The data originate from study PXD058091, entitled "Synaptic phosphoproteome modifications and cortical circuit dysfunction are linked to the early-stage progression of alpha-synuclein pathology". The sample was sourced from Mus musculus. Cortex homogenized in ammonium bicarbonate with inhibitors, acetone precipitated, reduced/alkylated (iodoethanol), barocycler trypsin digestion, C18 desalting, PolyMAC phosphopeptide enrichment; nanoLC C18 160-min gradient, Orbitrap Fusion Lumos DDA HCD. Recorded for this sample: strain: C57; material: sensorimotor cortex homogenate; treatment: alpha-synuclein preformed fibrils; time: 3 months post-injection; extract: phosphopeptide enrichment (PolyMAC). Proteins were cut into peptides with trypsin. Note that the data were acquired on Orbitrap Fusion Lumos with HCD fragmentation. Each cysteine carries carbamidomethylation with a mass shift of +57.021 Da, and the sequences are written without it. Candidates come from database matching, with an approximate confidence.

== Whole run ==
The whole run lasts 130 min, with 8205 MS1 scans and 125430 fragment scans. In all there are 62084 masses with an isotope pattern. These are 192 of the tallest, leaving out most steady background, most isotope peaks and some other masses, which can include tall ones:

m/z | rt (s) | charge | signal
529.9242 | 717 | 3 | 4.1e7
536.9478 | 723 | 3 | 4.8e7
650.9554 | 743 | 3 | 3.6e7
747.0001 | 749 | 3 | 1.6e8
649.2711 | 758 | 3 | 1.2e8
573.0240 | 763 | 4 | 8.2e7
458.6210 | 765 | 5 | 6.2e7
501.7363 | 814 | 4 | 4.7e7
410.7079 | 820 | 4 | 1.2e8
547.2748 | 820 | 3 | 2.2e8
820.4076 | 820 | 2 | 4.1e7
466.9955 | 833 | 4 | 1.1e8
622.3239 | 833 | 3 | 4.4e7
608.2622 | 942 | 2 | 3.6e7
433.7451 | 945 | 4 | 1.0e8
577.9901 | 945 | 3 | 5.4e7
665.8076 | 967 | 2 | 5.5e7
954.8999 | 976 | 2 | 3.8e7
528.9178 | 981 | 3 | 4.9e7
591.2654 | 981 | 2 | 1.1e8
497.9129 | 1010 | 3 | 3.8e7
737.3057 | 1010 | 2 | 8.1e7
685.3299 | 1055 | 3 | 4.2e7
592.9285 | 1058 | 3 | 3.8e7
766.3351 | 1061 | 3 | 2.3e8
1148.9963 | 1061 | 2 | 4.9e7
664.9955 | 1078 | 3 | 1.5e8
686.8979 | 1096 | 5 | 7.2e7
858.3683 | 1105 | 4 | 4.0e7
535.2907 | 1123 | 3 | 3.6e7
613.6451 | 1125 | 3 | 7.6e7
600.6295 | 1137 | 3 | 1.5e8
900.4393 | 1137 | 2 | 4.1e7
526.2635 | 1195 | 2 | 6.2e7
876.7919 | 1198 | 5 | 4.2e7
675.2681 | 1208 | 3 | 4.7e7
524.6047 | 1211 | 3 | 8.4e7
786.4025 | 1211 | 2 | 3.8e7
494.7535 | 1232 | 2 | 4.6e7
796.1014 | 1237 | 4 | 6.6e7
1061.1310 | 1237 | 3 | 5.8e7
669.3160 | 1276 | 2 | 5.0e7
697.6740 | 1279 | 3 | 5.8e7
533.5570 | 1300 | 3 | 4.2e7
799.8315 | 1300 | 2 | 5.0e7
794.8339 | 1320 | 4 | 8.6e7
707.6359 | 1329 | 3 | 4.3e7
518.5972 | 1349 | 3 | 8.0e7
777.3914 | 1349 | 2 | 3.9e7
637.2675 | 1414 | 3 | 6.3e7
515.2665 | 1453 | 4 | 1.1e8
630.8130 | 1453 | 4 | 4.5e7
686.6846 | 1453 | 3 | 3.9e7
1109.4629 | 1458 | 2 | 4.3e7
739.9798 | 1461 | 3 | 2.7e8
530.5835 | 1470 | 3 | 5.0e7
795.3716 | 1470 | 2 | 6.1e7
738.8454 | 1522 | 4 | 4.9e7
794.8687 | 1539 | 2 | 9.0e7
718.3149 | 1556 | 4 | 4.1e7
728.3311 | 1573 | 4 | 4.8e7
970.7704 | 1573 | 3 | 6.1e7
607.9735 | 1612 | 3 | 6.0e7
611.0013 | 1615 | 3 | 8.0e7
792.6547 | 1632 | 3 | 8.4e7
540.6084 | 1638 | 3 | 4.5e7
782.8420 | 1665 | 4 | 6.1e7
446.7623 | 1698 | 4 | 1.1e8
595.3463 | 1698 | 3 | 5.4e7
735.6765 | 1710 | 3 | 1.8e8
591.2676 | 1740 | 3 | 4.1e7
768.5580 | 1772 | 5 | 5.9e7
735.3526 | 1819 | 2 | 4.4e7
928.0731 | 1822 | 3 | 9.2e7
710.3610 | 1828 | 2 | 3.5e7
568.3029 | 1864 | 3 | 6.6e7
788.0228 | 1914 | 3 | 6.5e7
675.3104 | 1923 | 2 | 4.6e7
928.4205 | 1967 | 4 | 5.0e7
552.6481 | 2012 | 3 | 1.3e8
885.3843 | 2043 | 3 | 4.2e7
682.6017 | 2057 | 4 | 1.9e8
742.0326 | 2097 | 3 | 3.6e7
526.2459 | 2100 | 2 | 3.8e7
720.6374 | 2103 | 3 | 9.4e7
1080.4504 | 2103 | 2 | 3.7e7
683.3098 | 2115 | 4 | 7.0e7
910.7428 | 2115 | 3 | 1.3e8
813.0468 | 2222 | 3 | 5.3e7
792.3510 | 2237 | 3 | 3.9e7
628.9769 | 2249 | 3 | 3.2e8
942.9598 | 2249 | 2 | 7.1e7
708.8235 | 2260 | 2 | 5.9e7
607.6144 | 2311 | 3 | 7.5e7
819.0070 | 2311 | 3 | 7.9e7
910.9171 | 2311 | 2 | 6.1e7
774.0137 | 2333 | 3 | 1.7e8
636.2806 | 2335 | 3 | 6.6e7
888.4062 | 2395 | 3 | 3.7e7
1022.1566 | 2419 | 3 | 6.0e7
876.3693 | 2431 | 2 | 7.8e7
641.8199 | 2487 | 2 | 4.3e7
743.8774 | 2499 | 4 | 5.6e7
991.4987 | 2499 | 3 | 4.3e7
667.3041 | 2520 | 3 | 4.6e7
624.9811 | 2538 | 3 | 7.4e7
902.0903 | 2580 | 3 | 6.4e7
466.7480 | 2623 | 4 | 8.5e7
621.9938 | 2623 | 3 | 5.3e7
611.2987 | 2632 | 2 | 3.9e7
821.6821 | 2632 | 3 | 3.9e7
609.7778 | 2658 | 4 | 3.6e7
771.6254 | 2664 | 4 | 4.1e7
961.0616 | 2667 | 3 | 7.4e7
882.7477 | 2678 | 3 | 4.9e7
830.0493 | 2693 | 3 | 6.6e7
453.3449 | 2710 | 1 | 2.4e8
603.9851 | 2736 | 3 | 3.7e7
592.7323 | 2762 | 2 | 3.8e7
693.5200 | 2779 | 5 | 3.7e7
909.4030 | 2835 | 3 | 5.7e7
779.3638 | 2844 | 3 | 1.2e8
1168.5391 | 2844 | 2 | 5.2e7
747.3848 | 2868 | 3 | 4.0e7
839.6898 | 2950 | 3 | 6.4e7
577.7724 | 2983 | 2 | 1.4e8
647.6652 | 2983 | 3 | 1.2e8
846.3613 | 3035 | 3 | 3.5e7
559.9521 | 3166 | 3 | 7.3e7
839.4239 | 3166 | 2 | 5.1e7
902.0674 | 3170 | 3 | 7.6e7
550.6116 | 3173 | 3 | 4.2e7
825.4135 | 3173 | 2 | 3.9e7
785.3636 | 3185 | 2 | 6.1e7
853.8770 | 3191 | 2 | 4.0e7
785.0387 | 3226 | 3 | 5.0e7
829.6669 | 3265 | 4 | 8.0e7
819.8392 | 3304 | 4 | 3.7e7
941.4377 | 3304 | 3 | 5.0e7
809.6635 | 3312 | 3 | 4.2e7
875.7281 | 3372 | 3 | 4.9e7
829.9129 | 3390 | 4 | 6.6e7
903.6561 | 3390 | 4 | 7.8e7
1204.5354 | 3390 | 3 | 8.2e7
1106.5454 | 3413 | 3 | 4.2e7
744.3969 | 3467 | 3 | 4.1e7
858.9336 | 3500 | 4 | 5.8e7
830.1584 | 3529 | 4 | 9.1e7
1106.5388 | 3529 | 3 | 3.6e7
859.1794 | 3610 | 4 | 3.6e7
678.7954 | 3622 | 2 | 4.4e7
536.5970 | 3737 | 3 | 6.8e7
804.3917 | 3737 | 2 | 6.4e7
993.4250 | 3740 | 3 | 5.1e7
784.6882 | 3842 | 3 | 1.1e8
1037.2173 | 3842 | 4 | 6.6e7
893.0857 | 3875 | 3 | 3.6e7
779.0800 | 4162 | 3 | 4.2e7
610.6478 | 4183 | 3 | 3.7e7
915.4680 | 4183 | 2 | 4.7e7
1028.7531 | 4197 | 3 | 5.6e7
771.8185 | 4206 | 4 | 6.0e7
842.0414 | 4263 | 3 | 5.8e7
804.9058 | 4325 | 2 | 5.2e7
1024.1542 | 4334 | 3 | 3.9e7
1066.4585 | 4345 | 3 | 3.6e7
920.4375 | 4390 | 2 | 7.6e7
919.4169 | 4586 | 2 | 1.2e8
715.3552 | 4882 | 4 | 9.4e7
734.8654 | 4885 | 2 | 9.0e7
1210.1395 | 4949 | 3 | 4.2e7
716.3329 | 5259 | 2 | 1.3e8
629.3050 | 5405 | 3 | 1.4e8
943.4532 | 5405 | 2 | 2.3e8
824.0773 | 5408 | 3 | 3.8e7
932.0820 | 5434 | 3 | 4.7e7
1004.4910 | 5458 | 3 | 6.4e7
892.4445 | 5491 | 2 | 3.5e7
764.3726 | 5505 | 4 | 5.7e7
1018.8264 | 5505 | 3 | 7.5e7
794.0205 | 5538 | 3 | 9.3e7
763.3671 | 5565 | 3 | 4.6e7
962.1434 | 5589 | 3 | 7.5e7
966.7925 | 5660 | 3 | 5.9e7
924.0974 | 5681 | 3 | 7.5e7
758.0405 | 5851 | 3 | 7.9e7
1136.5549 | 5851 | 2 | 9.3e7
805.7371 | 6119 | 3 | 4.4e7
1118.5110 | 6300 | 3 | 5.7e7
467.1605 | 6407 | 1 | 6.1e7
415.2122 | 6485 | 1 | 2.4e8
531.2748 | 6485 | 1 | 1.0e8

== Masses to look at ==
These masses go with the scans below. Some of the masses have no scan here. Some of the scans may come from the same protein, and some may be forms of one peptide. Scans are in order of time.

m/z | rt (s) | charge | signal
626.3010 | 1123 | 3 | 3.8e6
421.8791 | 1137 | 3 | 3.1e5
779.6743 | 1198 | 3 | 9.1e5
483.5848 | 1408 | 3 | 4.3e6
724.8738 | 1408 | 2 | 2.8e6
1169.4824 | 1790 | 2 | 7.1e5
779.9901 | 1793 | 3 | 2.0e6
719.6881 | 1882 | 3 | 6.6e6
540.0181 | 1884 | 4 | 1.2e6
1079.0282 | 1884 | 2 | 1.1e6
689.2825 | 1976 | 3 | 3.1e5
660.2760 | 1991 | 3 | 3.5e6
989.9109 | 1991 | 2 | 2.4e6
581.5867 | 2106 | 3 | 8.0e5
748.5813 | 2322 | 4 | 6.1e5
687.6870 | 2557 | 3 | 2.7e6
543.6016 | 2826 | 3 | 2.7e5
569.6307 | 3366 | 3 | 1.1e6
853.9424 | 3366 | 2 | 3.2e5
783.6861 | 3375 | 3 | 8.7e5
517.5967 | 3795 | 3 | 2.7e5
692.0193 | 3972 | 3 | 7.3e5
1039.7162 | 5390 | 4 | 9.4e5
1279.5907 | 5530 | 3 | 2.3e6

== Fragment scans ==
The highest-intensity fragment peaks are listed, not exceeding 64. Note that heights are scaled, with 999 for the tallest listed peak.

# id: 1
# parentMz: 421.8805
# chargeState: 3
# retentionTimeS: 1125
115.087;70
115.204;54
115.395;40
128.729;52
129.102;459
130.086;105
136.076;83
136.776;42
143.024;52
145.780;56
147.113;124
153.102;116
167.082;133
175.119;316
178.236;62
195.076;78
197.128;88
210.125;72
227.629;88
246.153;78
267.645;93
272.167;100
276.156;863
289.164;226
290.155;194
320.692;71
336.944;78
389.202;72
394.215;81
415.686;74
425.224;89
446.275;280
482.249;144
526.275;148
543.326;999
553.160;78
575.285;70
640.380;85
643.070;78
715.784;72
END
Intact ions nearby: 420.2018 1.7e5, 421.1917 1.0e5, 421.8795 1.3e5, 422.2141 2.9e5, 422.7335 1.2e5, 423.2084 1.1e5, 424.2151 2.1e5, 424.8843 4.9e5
Leading candidate: ARNTT(+79.97)PPSLAR (possible, 50%) / ARNT(+79.97)TPPSLAR (possible, 45%)
Same sequence; the site is what is uncertain.
Explained peaks under the best match:
ion	m/z
y1	175.119
y2	246.153
y5++	272.167
y6++	320.692
b4-H2O	425.224
y4	446.275
b5-H3PO4	526.275
y5	543.326
y6	640.380

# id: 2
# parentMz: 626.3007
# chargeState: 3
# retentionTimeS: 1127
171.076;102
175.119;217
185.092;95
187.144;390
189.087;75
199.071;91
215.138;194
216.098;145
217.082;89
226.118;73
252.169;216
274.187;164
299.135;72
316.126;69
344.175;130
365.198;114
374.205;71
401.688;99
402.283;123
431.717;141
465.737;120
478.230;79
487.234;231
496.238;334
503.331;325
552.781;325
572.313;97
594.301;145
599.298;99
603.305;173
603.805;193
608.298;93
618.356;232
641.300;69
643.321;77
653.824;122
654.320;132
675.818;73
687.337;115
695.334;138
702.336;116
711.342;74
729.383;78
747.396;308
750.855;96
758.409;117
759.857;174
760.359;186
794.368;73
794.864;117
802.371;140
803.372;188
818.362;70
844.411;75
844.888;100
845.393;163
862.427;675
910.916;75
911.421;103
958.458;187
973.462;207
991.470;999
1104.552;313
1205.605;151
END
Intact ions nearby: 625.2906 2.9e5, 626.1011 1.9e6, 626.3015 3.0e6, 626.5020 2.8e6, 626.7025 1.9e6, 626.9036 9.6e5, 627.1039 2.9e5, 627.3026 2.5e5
Leading candidate: unknown

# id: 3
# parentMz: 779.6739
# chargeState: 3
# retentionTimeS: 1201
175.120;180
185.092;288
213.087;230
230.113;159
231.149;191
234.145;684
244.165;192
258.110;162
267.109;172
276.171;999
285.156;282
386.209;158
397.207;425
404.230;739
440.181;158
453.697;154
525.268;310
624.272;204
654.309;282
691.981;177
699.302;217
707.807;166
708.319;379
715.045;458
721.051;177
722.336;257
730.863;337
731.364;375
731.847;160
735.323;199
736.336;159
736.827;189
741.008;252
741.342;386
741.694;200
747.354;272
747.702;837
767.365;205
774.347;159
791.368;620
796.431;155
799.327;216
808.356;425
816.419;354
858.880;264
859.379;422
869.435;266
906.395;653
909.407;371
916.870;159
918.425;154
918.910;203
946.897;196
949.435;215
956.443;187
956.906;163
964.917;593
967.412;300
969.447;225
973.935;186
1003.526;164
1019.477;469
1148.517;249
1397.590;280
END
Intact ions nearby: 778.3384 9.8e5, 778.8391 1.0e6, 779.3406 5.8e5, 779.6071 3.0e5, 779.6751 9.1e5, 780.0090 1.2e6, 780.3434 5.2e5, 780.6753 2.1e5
Leading candidate: FKQTTGSGS(+79.97)SQELDHEQYSK (unlikely, 30%) / FKQTTGSGSS(+79.97)QELDHEQYSK (unlikely, 25%) / FKQTTGS(+79.97)GSSQELDHEQYSK (unlikely, 25%) / FKQTT(+79.97)GSGSSQELDHEQYSK (unlikely, 15%)
Same sequence; the site is what is uncertain.
Explained peaks under the best match:
ion	m/z
y2	234.145
b2	276.171
y3	397.207
b3	404.230
y7++	453.697
y4	525.268
y5	654.309
b13-NH3++	707.807
y6-NH3	774.347
y6	791.368
y7	906.395
y16++	916.870
y8	1019.477
y9	1148.517

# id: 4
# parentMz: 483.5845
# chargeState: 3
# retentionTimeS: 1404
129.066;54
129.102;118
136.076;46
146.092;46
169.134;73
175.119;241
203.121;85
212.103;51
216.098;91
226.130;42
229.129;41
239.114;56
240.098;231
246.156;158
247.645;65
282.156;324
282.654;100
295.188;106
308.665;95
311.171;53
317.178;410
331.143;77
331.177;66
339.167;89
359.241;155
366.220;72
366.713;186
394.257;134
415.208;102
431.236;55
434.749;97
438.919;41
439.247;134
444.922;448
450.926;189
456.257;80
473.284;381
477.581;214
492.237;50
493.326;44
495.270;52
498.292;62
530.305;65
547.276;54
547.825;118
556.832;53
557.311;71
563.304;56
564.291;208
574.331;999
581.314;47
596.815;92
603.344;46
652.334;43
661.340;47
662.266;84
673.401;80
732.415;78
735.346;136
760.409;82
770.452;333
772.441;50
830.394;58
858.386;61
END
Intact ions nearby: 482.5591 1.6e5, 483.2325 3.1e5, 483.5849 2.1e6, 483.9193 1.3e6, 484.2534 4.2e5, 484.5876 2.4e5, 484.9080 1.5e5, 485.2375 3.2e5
Leading candidate: QQVRS(+79.97)PVTNIAR (confident, 99%)
Explained peaks:
ion	m/z
y1	175.119
internal TN	216.098
a2	229.129
b2-H2O	239.114
b2-NH3	240.098
y2	246.156
b4-H2O++	247.645
b5-H2O++	331.143
b3-NH3	339.167
y3	359.241
parent-H3PO4+++	450.926
y4-NH3	456.257
y4	473.284
parent-H2O+++	477.581
b4-NH3	495.270
y9-H3PO4++	498.292
y9++	547.276
y10-H3PO4++	547.825
y5	574.331
b5-H3PO4	581.314
y10++	596.815
y11-NH3++	652.334
b5-NH3	662.266
y6	673.401
y7	770.452
b7-NH3	858.386

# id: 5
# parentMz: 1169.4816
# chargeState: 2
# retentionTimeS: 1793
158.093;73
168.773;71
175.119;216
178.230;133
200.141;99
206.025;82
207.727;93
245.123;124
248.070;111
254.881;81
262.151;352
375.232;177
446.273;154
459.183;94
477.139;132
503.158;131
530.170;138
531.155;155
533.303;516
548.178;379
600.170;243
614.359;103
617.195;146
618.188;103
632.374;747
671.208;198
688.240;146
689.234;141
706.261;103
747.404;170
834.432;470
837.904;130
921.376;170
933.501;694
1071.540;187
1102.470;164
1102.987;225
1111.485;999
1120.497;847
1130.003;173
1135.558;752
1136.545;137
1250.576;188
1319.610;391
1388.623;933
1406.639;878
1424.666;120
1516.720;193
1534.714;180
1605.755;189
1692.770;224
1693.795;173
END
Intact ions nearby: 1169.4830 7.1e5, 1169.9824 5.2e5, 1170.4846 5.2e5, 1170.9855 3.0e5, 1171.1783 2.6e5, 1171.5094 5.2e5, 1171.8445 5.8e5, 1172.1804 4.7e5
Leading candidate: SCDNASAKSS(+79.97)DSDVSDVSAISR (confident, 98%)
Explained peaks:
ion	m/z
y1-NH3	158.093
y1	175.119
internal AK	200.141
y2-NH3	245.123
b2	248.070
y2	262.151
y3	375.232
y4	446.273
b4	477.139
b5-H2O	530.170
b5-NH3	531.155
y5	533.303
b5	548.178
y6-H2O	614.359
b6-H2O	617.195
b6-NH3	618.188
y6	632.374
b7-H2O	688.240
y7	747.404
y8	834.432
b9	921.376
y9	933.501
parent-H3PO4++	1120.497
y11	1135.558
y12	1250.576
y13-H3PO4	1319.610
y14-H3PO4	1406.639

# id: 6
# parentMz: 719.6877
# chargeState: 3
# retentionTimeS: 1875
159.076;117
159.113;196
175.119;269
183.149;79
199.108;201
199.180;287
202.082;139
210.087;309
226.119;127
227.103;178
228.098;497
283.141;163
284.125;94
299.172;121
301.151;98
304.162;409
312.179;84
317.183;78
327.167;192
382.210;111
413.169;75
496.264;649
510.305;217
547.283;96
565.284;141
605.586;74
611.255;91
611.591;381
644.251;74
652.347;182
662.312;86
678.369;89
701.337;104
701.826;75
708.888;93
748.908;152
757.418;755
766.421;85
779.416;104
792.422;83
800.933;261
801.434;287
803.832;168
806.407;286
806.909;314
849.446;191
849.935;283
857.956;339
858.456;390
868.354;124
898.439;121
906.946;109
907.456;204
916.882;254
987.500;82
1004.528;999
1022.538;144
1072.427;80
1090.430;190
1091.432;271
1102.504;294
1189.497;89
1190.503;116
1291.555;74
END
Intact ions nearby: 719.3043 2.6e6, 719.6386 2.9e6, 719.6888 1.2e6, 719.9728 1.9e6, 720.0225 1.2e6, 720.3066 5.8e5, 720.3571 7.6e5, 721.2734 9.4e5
Leading candidate: ASSVNSPLGNKPQTLS(+79.97)PSHR (confident, 99%)
Explained peaks:
ion	m/z
b2	159.076
y1	175.119
internal NS	202.082
internal PQ	226.119
b3-H2O	228.098
internal SVN-H2O	283.141
internal SVN	301.151
y2	312.179
b4-H2O	327.167
internal PLGN	382.210
y4	496.264
internal PLGNK	510.305
y5-H3PO4	565.284
y12-H3PO4++	652.347
y6-H3PO4	678.369
y12++	701.337
y13-H3PO4++	708.888
y14-H3PO4++	757.418
y7-H3PO4	779.416
y15-H3PO4++	800.933
y15-H3PO4++ isotope	801.434
y14++	806.407
y14++ isotope	806.909
y16-H3PO4++	857.956
y16-H3PO4++ isotope	858.456
y16-NH3++	898.439
y16++	906.946
y9-H3PO4	1004.528
y9	1102.504

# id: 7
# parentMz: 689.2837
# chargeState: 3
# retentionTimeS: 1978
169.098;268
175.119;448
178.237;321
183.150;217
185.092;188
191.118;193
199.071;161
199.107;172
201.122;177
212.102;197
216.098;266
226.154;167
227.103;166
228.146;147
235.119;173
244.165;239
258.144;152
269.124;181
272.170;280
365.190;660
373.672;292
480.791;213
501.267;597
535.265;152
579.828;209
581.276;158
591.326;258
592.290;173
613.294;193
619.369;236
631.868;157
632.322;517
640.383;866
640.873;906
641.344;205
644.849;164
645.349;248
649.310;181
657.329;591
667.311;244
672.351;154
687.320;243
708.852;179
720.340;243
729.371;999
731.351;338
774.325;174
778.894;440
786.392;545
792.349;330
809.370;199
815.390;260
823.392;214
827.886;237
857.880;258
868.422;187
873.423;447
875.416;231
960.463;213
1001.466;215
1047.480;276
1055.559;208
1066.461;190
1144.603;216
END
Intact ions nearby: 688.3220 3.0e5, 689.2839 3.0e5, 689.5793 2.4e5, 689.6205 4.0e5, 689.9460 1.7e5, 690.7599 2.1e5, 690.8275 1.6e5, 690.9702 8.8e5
Leading candidate: RASQS(+79.97)S(+79.97)LESSSGPPCIRS (possible, 45%) / RAS(+79.97)QSS(+79.97)LESSSGPPCIRS (unlikely, 30%) / RAS(+79.97)QS(+79.97)SLESSSGPPCIRS (unlikely, 20%)
Same sequence; the site is what is uncertain.
Explained peaks under the best match:
ion	m/z
b2	228.146
y6++	365.190
y4	535.265
y5	632.322
y6	729.371
y7	786.392
b7-H3PO4	792.349
y8	873.423
y9	960.463
y10	1047.480

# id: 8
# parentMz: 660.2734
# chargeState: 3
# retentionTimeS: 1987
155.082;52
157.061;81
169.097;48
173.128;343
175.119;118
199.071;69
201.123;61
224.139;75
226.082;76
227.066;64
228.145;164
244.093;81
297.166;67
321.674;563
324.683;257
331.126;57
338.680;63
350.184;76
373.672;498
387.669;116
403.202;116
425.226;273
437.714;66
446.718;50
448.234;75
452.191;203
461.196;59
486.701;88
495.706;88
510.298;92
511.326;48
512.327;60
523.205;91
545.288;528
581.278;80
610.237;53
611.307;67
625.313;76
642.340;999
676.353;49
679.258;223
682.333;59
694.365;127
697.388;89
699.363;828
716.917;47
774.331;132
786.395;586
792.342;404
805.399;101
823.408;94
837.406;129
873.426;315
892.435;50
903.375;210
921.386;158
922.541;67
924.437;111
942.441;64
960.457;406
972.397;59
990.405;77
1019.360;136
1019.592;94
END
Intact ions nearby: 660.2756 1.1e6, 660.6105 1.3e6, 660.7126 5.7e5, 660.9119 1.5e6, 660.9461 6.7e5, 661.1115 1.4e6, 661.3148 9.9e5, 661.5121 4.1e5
Leading candidate: RAS(+79.97)QSS(+79.97)LESSSGPPCIR (probable, 85%) / RAS(+79.97)QS(+79.97)SLESSSGPPCIR (unlikely, 10%)
Same sequence; the site is what is uncertain.
Explained peaks under the best match:
ion	m/z
internal GP	155.082
y1	175.119
b2	228.145
b3-H3PO4	297.166
y5++	321.674
y6++	350.184
b4-H3PO4	425.226
y3	448.234
b8-H3PO4++	461.196
b4	523.205
y4	545.288
b5	610.237
y5-NH3	625.313
y5	642.340
b6-H3PO4	679.258
y6-NH3	682.333
y6	699.363
y7	786.395
b7-H3PO4	792.342
y8	873.426
b8-H3PO4	921.386
y9-H2O	942.441
y9	960.457
b8	1019.360

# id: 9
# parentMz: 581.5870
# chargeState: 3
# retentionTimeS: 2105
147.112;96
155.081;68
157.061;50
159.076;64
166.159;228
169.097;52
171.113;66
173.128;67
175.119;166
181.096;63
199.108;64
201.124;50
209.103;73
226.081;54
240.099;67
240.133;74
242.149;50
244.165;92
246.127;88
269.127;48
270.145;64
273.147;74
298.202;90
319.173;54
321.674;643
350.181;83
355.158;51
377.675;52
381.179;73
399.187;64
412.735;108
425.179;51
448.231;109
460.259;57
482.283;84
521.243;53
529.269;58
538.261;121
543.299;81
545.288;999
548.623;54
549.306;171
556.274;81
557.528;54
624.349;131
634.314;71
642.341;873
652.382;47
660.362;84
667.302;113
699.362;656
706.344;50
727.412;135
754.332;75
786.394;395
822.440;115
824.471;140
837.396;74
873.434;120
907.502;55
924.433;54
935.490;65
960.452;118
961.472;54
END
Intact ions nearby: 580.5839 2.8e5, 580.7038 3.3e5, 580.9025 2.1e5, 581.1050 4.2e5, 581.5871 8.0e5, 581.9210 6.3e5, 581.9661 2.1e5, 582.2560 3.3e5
Leading candidate: ASQSS(+79.97)LESSSGPPCIR (possible, 50%) / ASQS(+79.97)SLESSSGPPCIR (unlikely, 35%) / AS(+79.97)QSSLESSSGPPCIR (unlikely, 5%) / ASQSSLES(+79.97)SSGPPCIR (unlikely, 5%)
Same sequence; the site is what is uncertain.
Explained peaks under the best match:
ion	m/z
internal GP	155.081
b2	159.076
y1	175.119
b3-H2O	269.127
y4++	273.147
y5++	321.674
y6++	350.181
y3	448.231
y4	545.288
b6-H3PO4	556.274
y5	642.341
y6	699.362
y7	786.394
y8	873.434
y9	960.452

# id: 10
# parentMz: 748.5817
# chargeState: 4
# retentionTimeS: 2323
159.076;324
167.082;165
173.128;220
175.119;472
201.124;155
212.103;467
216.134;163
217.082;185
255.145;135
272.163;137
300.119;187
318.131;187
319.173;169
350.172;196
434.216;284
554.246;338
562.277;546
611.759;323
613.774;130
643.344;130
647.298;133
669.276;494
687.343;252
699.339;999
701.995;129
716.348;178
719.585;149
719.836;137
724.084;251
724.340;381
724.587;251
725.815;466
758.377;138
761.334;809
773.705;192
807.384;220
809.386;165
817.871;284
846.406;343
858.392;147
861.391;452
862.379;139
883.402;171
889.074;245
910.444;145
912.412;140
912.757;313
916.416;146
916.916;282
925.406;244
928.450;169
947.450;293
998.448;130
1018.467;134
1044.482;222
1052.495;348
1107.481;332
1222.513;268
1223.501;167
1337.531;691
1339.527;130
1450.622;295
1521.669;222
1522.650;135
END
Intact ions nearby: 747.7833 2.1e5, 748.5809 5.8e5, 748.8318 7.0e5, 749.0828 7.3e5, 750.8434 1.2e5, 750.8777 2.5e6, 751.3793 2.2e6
Leading candidate: GTADETSKS(+79.97)GKQSIAIDDCTFHQCVR (likely, 70%) / GTADETS(+79.97)KSGKQSIAIDDCTFHQCVR (unlikely, 15%) / GTADET(+79.97)SKSGKQSIAIDDCTFHQCVR (unlikely, 10%)
Same sequence; the site is what is uncertain.
Explained peaks under the best match:
ion	m/z
b2	159.076
internal SI-CO	173.128
y1	175.119
internal SI	201.124
b3-H2O	212.103
internal SK	216.134
internal SIA	272.163
internal ETS-H2O	300.119
internal ETS	318.131
y5++	350.172
y3	434.216
y8++	554.246
y4	562.277
y9++	611.759
y10++	669.276
y5	699.339
parent-H3PO4++++	724.084
parent-H3PO4++++ isotope	724.340
parent-H3PO4++++ 2nd isotope	724.587
y11++	725.815
y12++	761.334
y13++	817.871
y6	846.406
y14++	861.391
y15-NH3++	916.916
y7	947.450
y18-H3PO4++	1052.495
y8	1107.481
y9	1222.513
y10	1337.531
y11	1450.622
y12	1521.669

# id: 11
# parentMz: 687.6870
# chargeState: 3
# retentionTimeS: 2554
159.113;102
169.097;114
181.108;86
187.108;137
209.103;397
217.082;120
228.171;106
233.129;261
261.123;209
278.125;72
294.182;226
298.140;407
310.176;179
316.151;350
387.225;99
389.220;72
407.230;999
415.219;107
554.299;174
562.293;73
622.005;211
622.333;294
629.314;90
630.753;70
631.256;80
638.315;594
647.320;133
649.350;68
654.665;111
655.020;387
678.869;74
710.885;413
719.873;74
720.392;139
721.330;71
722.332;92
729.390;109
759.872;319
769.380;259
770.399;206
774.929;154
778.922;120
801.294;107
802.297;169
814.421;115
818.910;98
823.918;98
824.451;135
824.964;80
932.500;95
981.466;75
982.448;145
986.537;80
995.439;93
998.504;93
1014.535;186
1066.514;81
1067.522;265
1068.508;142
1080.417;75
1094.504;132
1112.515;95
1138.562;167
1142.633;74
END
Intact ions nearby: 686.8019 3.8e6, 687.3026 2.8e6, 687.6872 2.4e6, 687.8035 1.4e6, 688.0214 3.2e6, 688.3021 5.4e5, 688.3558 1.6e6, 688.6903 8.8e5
Leading candidate: VSEVKPTYRNS(+79.97)ITVPYK (likely, 70%) / VSEVKPT(+79.97)YRNSITVPYK (unlikely, 25%)
Same sequence; the site is what is uncertain.
Explained peaks under the best match:
ion	m/z
a2	159.113
b2-H2O	169.097
b2	187.108
internal SE	217.082
internal VK	228.171
internal PY-CO	233.129
internal PY	261.123
b3-H2O	298.140
y2	310.176
b3	316.151
a4	387.225
y3-H2O	389.220
y3	407.230
b4	415.219
y16+++	654.665
parent-H3PO4+++	655.020
b12-H3PO4++	678.869
y12-H3PO4++	710.885
b13-H3PO4++	729.390
y12++	759.872
b13-H2O++	769.380
y13-H3PO4++	774.929
b14-H3PO4++	778.922
b14-H2O++	818.910
y13++	823.918
y16-H3PO4++	932.500

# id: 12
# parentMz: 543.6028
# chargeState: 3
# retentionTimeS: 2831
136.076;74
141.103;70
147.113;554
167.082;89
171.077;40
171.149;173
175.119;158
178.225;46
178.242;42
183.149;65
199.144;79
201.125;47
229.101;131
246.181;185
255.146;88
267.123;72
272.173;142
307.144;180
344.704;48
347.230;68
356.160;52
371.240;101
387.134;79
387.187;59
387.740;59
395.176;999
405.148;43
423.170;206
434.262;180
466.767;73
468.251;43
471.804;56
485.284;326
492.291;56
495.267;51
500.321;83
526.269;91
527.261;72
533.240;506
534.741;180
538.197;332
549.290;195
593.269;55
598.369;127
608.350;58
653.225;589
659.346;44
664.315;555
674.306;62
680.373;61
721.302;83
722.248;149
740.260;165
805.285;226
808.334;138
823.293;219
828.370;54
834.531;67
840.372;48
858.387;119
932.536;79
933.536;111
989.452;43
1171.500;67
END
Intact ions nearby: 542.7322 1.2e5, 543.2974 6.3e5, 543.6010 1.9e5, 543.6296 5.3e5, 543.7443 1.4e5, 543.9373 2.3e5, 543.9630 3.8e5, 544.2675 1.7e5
Leading candidate: VVMKSYLSGMPECK (confident, 99%)
Explained peaks:
ion	m/z
immonium Y	136.076
y1	147.113
a2	171.149
b2	199.144
y4++	267.123
y2	307.144
internal PEC	387.134
y4	533.240
y6	721.302
y7	808.334

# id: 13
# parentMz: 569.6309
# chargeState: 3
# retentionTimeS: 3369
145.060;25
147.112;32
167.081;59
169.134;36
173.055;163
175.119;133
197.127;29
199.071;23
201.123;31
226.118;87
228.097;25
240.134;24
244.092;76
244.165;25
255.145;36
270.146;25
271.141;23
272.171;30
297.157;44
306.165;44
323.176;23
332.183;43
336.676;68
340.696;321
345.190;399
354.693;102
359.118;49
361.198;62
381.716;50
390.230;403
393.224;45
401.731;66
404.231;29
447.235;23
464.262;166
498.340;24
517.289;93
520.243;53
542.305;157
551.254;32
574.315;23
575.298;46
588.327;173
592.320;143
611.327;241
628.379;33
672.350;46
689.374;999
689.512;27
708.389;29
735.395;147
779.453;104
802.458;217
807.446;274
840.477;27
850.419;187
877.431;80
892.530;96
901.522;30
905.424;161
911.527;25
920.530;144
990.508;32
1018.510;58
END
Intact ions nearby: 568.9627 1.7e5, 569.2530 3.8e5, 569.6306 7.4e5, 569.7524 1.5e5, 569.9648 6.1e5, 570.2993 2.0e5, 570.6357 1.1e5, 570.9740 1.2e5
Leading candidate: RLASNS(+79.97)PVLPQAFAR (confident, 99%)
Explained peaks:
ion	m/z
internal PV-CO	169.134
y1	175.119
internal PV	197.127
internal PQ	226.118
internal PQA	297.157
b6-H3PO4++	306.165
y6-NH3++	336.676
y6++	345.190
b7-H3PO4++	354.693
y3	393.224
y7++	401.731
b8-H3PO4++	404.231
y4-NH3	447.235
y4	464.262
b5	542.305
y5-NH3	575.298
y5	592.320
b6-H3PO4	611.327
y6-NH3	672.350
y6	689.374
y7	802.458
b8-H3PO4	807.446
a8	877.431
y8	901.522
b8	905.424
b9-H3PO4	920.530
a9	990.508
b9	1018.510

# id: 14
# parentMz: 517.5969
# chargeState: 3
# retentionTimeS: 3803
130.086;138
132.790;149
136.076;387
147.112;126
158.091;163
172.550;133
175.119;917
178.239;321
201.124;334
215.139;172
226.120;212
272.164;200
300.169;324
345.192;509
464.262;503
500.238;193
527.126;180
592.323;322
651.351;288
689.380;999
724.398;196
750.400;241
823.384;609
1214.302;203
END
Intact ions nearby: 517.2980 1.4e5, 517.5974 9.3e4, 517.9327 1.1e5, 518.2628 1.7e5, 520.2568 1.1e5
Against scan 13, this peptide measures about 156.10 Da lighter. Shared peaks include scan 13's y1, y4, y5, y6 and y6++.
Leading candidate: LASNS(+79.97)PVLPQAFAR (likely, 75%) / LAS(+79.97)NSPVLPQAFAR (unlikely, 10%)
Same sequence; the site is what is uncertain.
Explained peaks under the best match:
ion	m/z
y1-NH3	158.091
y1	175.119
internal PQ	226.120
b3	272.164
y6++	345.192
y4	464.262
y5	592.323
b7-H3PO4	651.351
y6	689.380

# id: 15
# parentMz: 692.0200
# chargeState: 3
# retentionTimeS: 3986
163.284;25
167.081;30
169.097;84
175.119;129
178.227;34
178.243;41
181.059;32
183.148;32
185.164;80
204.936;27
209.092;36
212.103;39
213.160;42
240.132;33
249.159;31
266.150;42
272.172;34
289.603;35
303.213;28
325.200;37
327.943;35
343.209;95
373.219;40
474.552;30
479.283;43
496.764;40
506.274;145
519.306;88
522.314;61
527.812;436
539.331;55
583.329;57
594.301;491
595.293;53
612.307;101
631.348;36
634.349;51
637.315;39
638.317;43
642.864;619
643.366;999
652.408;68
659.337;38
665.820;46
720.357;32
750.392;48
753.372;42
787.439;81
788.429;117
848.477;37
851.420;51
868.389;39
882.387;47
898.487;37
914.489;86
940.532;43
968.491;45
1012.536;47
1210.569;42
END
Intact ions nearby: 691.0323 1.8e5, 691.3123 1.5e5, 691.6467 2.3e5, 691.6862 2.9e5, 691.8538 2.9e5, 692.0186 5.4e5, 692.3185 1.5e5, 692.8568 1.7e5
Leading candidate: unknown

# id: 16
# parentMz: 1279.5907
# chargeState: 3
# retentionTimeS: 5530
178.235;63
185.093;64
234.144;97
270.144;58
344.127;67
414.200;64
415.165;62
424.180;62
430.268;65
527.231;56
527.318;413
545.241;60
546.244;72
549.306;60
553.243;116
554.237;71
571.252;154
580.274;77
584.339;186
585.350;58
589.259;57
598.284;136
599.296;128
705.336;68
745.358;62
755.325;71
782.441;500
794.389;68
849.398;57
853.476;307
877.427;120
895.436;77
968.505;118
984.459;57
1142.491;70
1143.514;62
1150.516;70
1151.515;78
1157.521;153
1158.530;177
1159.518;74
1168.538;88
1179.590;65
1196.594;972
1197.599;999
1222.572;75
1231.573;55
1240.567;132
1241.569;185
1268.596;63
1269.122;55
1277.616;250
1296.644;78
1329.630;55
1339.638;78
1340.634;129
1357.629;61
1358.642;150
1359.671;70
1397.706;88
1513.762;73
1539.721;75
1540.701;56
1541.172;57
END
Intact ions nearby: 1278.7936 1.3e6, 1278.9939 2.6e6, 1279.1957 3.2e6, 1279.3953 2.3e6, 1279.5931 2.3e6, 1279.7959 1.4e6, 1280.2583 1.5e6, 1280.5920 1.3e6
Leading candidate: TSPSSFPS(+79.97)PSTQPPGPSWTATFDTVPMDAPTGPPVSK (unlikely, 15%) / TS(+79.97)PSSFPSPSTQPPGPSWTATFDTVPMDAPTGPPVSK (unlikely, 10%) / TSPSSFPSPSTQPPGPSWTATFDT(+79.97)VPMDAPTGPPVSK (unlikely, 5%) / TSPSS(+79.97)FPSPSTQPPGPSWTATFDTVPMDAPTGPPVSK (unlikely, 5%)
Same sequence; the site is what is uncertain.
Explained peaks under the best match:
ion	m/z
y2	234.144
internal APT	270.144
internal PMD	344.127
internal PSTQ	414.200
internal PMDA	415.165
y4	430.268
y5	527.318
internal PTGPPV	549.306
y6	584.339
b6-H2O	589.259
y8	782.441
y9	853.476
y10	968.505
y12	1196.594
y12 isotope	1197.599
y25-NH3++	1268.596

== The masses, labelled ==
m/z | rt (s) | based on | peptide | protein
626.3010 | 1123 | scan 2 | not assigned | -
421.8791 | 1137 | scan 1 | ARNTT(+79.97)PPSLAR (site uncertain) | Zc2hc1a
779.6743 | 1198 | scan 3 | FKQTTGSGS(+79.97)SQELDHEQYSK (site uncertain) | Rims1
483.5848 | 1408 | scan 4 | QQVRS(+79.97)PVTNIAR | Ap2m1
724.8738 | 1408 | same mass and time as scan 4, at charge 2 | QQVRS(+79.97)PVTNIAR | Ap2m1
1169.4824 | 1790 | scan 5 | SCDNASAKSS(+79.97)DSDVSDVSAISR | Rims1
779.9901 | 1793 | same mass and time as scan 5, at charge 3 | SCDNASAKSS(+79.97)DSDVSDVSAISR | Rims1
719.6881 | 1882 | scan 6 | ASSVNSPLGNKPQTLS(+79.97)PSHR | Zc2hc1a
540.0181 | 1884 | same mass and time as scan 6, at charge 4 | ASSVNSPLGNKPQTLS(+79.97)PSHR | Zc2hc1a
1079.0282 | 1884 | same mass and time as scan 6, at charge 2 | ASSVNSPLGNKPQTLS(+79.97)PSHR | Zc2hc1a
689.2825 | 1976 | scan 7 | RASQS(+79.97)S(+79.97)LESSSGPPCIRS (site uncertain) | Rims1
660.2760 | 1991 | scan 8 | RAS(+79.97)QSS(+79.97)LESSSGPPCIR (site uncertain) | Rims1
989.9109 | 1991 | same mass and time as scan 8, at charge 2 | RAS(+79.97)QSS(+79.97)LESSSGPPCIR (site uncertain) | Rims1
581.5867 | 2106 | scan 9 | ASQSS(+79.97)LESSSGPPCIR (site uncertain) | Rims1
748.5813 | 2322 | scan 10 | GTADETSKS(+79.97)GKQSIAIDDCTFHQCVR (site uncertain) | Ap2m1
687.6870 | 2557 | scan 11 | VSEVKPTYRNS(+79.97)ITVPYK (site uncertain) | Pura
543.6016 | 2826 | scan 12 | VVMKSYLSGMPECK | Ap2m1
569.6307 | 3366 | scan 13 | RLASNS(+79.97)PVLPQAFAR | Psmd9
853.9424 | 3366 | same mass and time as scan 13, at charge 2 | RLASNS(+79.97)PVLPQAFAR | Psmd9
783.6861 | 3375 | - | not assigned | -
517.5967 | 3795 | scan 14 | LASNS(+79.97)PVLPQAFAR (site uncertain) | Psmd9
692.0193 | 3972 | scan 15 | not assigned | -
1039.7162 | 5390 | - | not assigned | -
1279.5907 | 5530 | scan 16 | TSPSSFPS(+79.97)PSTQPPGPSWTATFDTVPMDAPTGPPVSK (only a guess) | Ppp6r1, if the peptide is right

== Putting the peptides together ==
- Scans 1 and 6: 2 peptides of Zinc finger C2HC domain-containing protein 1A (Zc2hc1a, Q8BJH1). These scans cover residues 207-226 and 239-249 of its 324 residues.
- Scans 3, 5, 7, 8 and 9: 5 peptides of Regulating synaptic membrane exocytosis protein 1 (Rims1, Q99NE5). These scans cover residues 1073-1092, 1102-1123 and 1446-1463 of its 1463 residues.
- Scans 4, 10 and 12: 3 peptides of AP-2 complex subunit mu (Ap2m1, P84091). These scans cover residues 41-52, 200-213 and 228-253 of its 435 residues.
- Scans 13 and 14: 2 peptides of 26S proteasome non-ATPase regulatory subunit 9 (Psmd9, Q9CR00). These scans cover residues 123-137 of its 222 residues.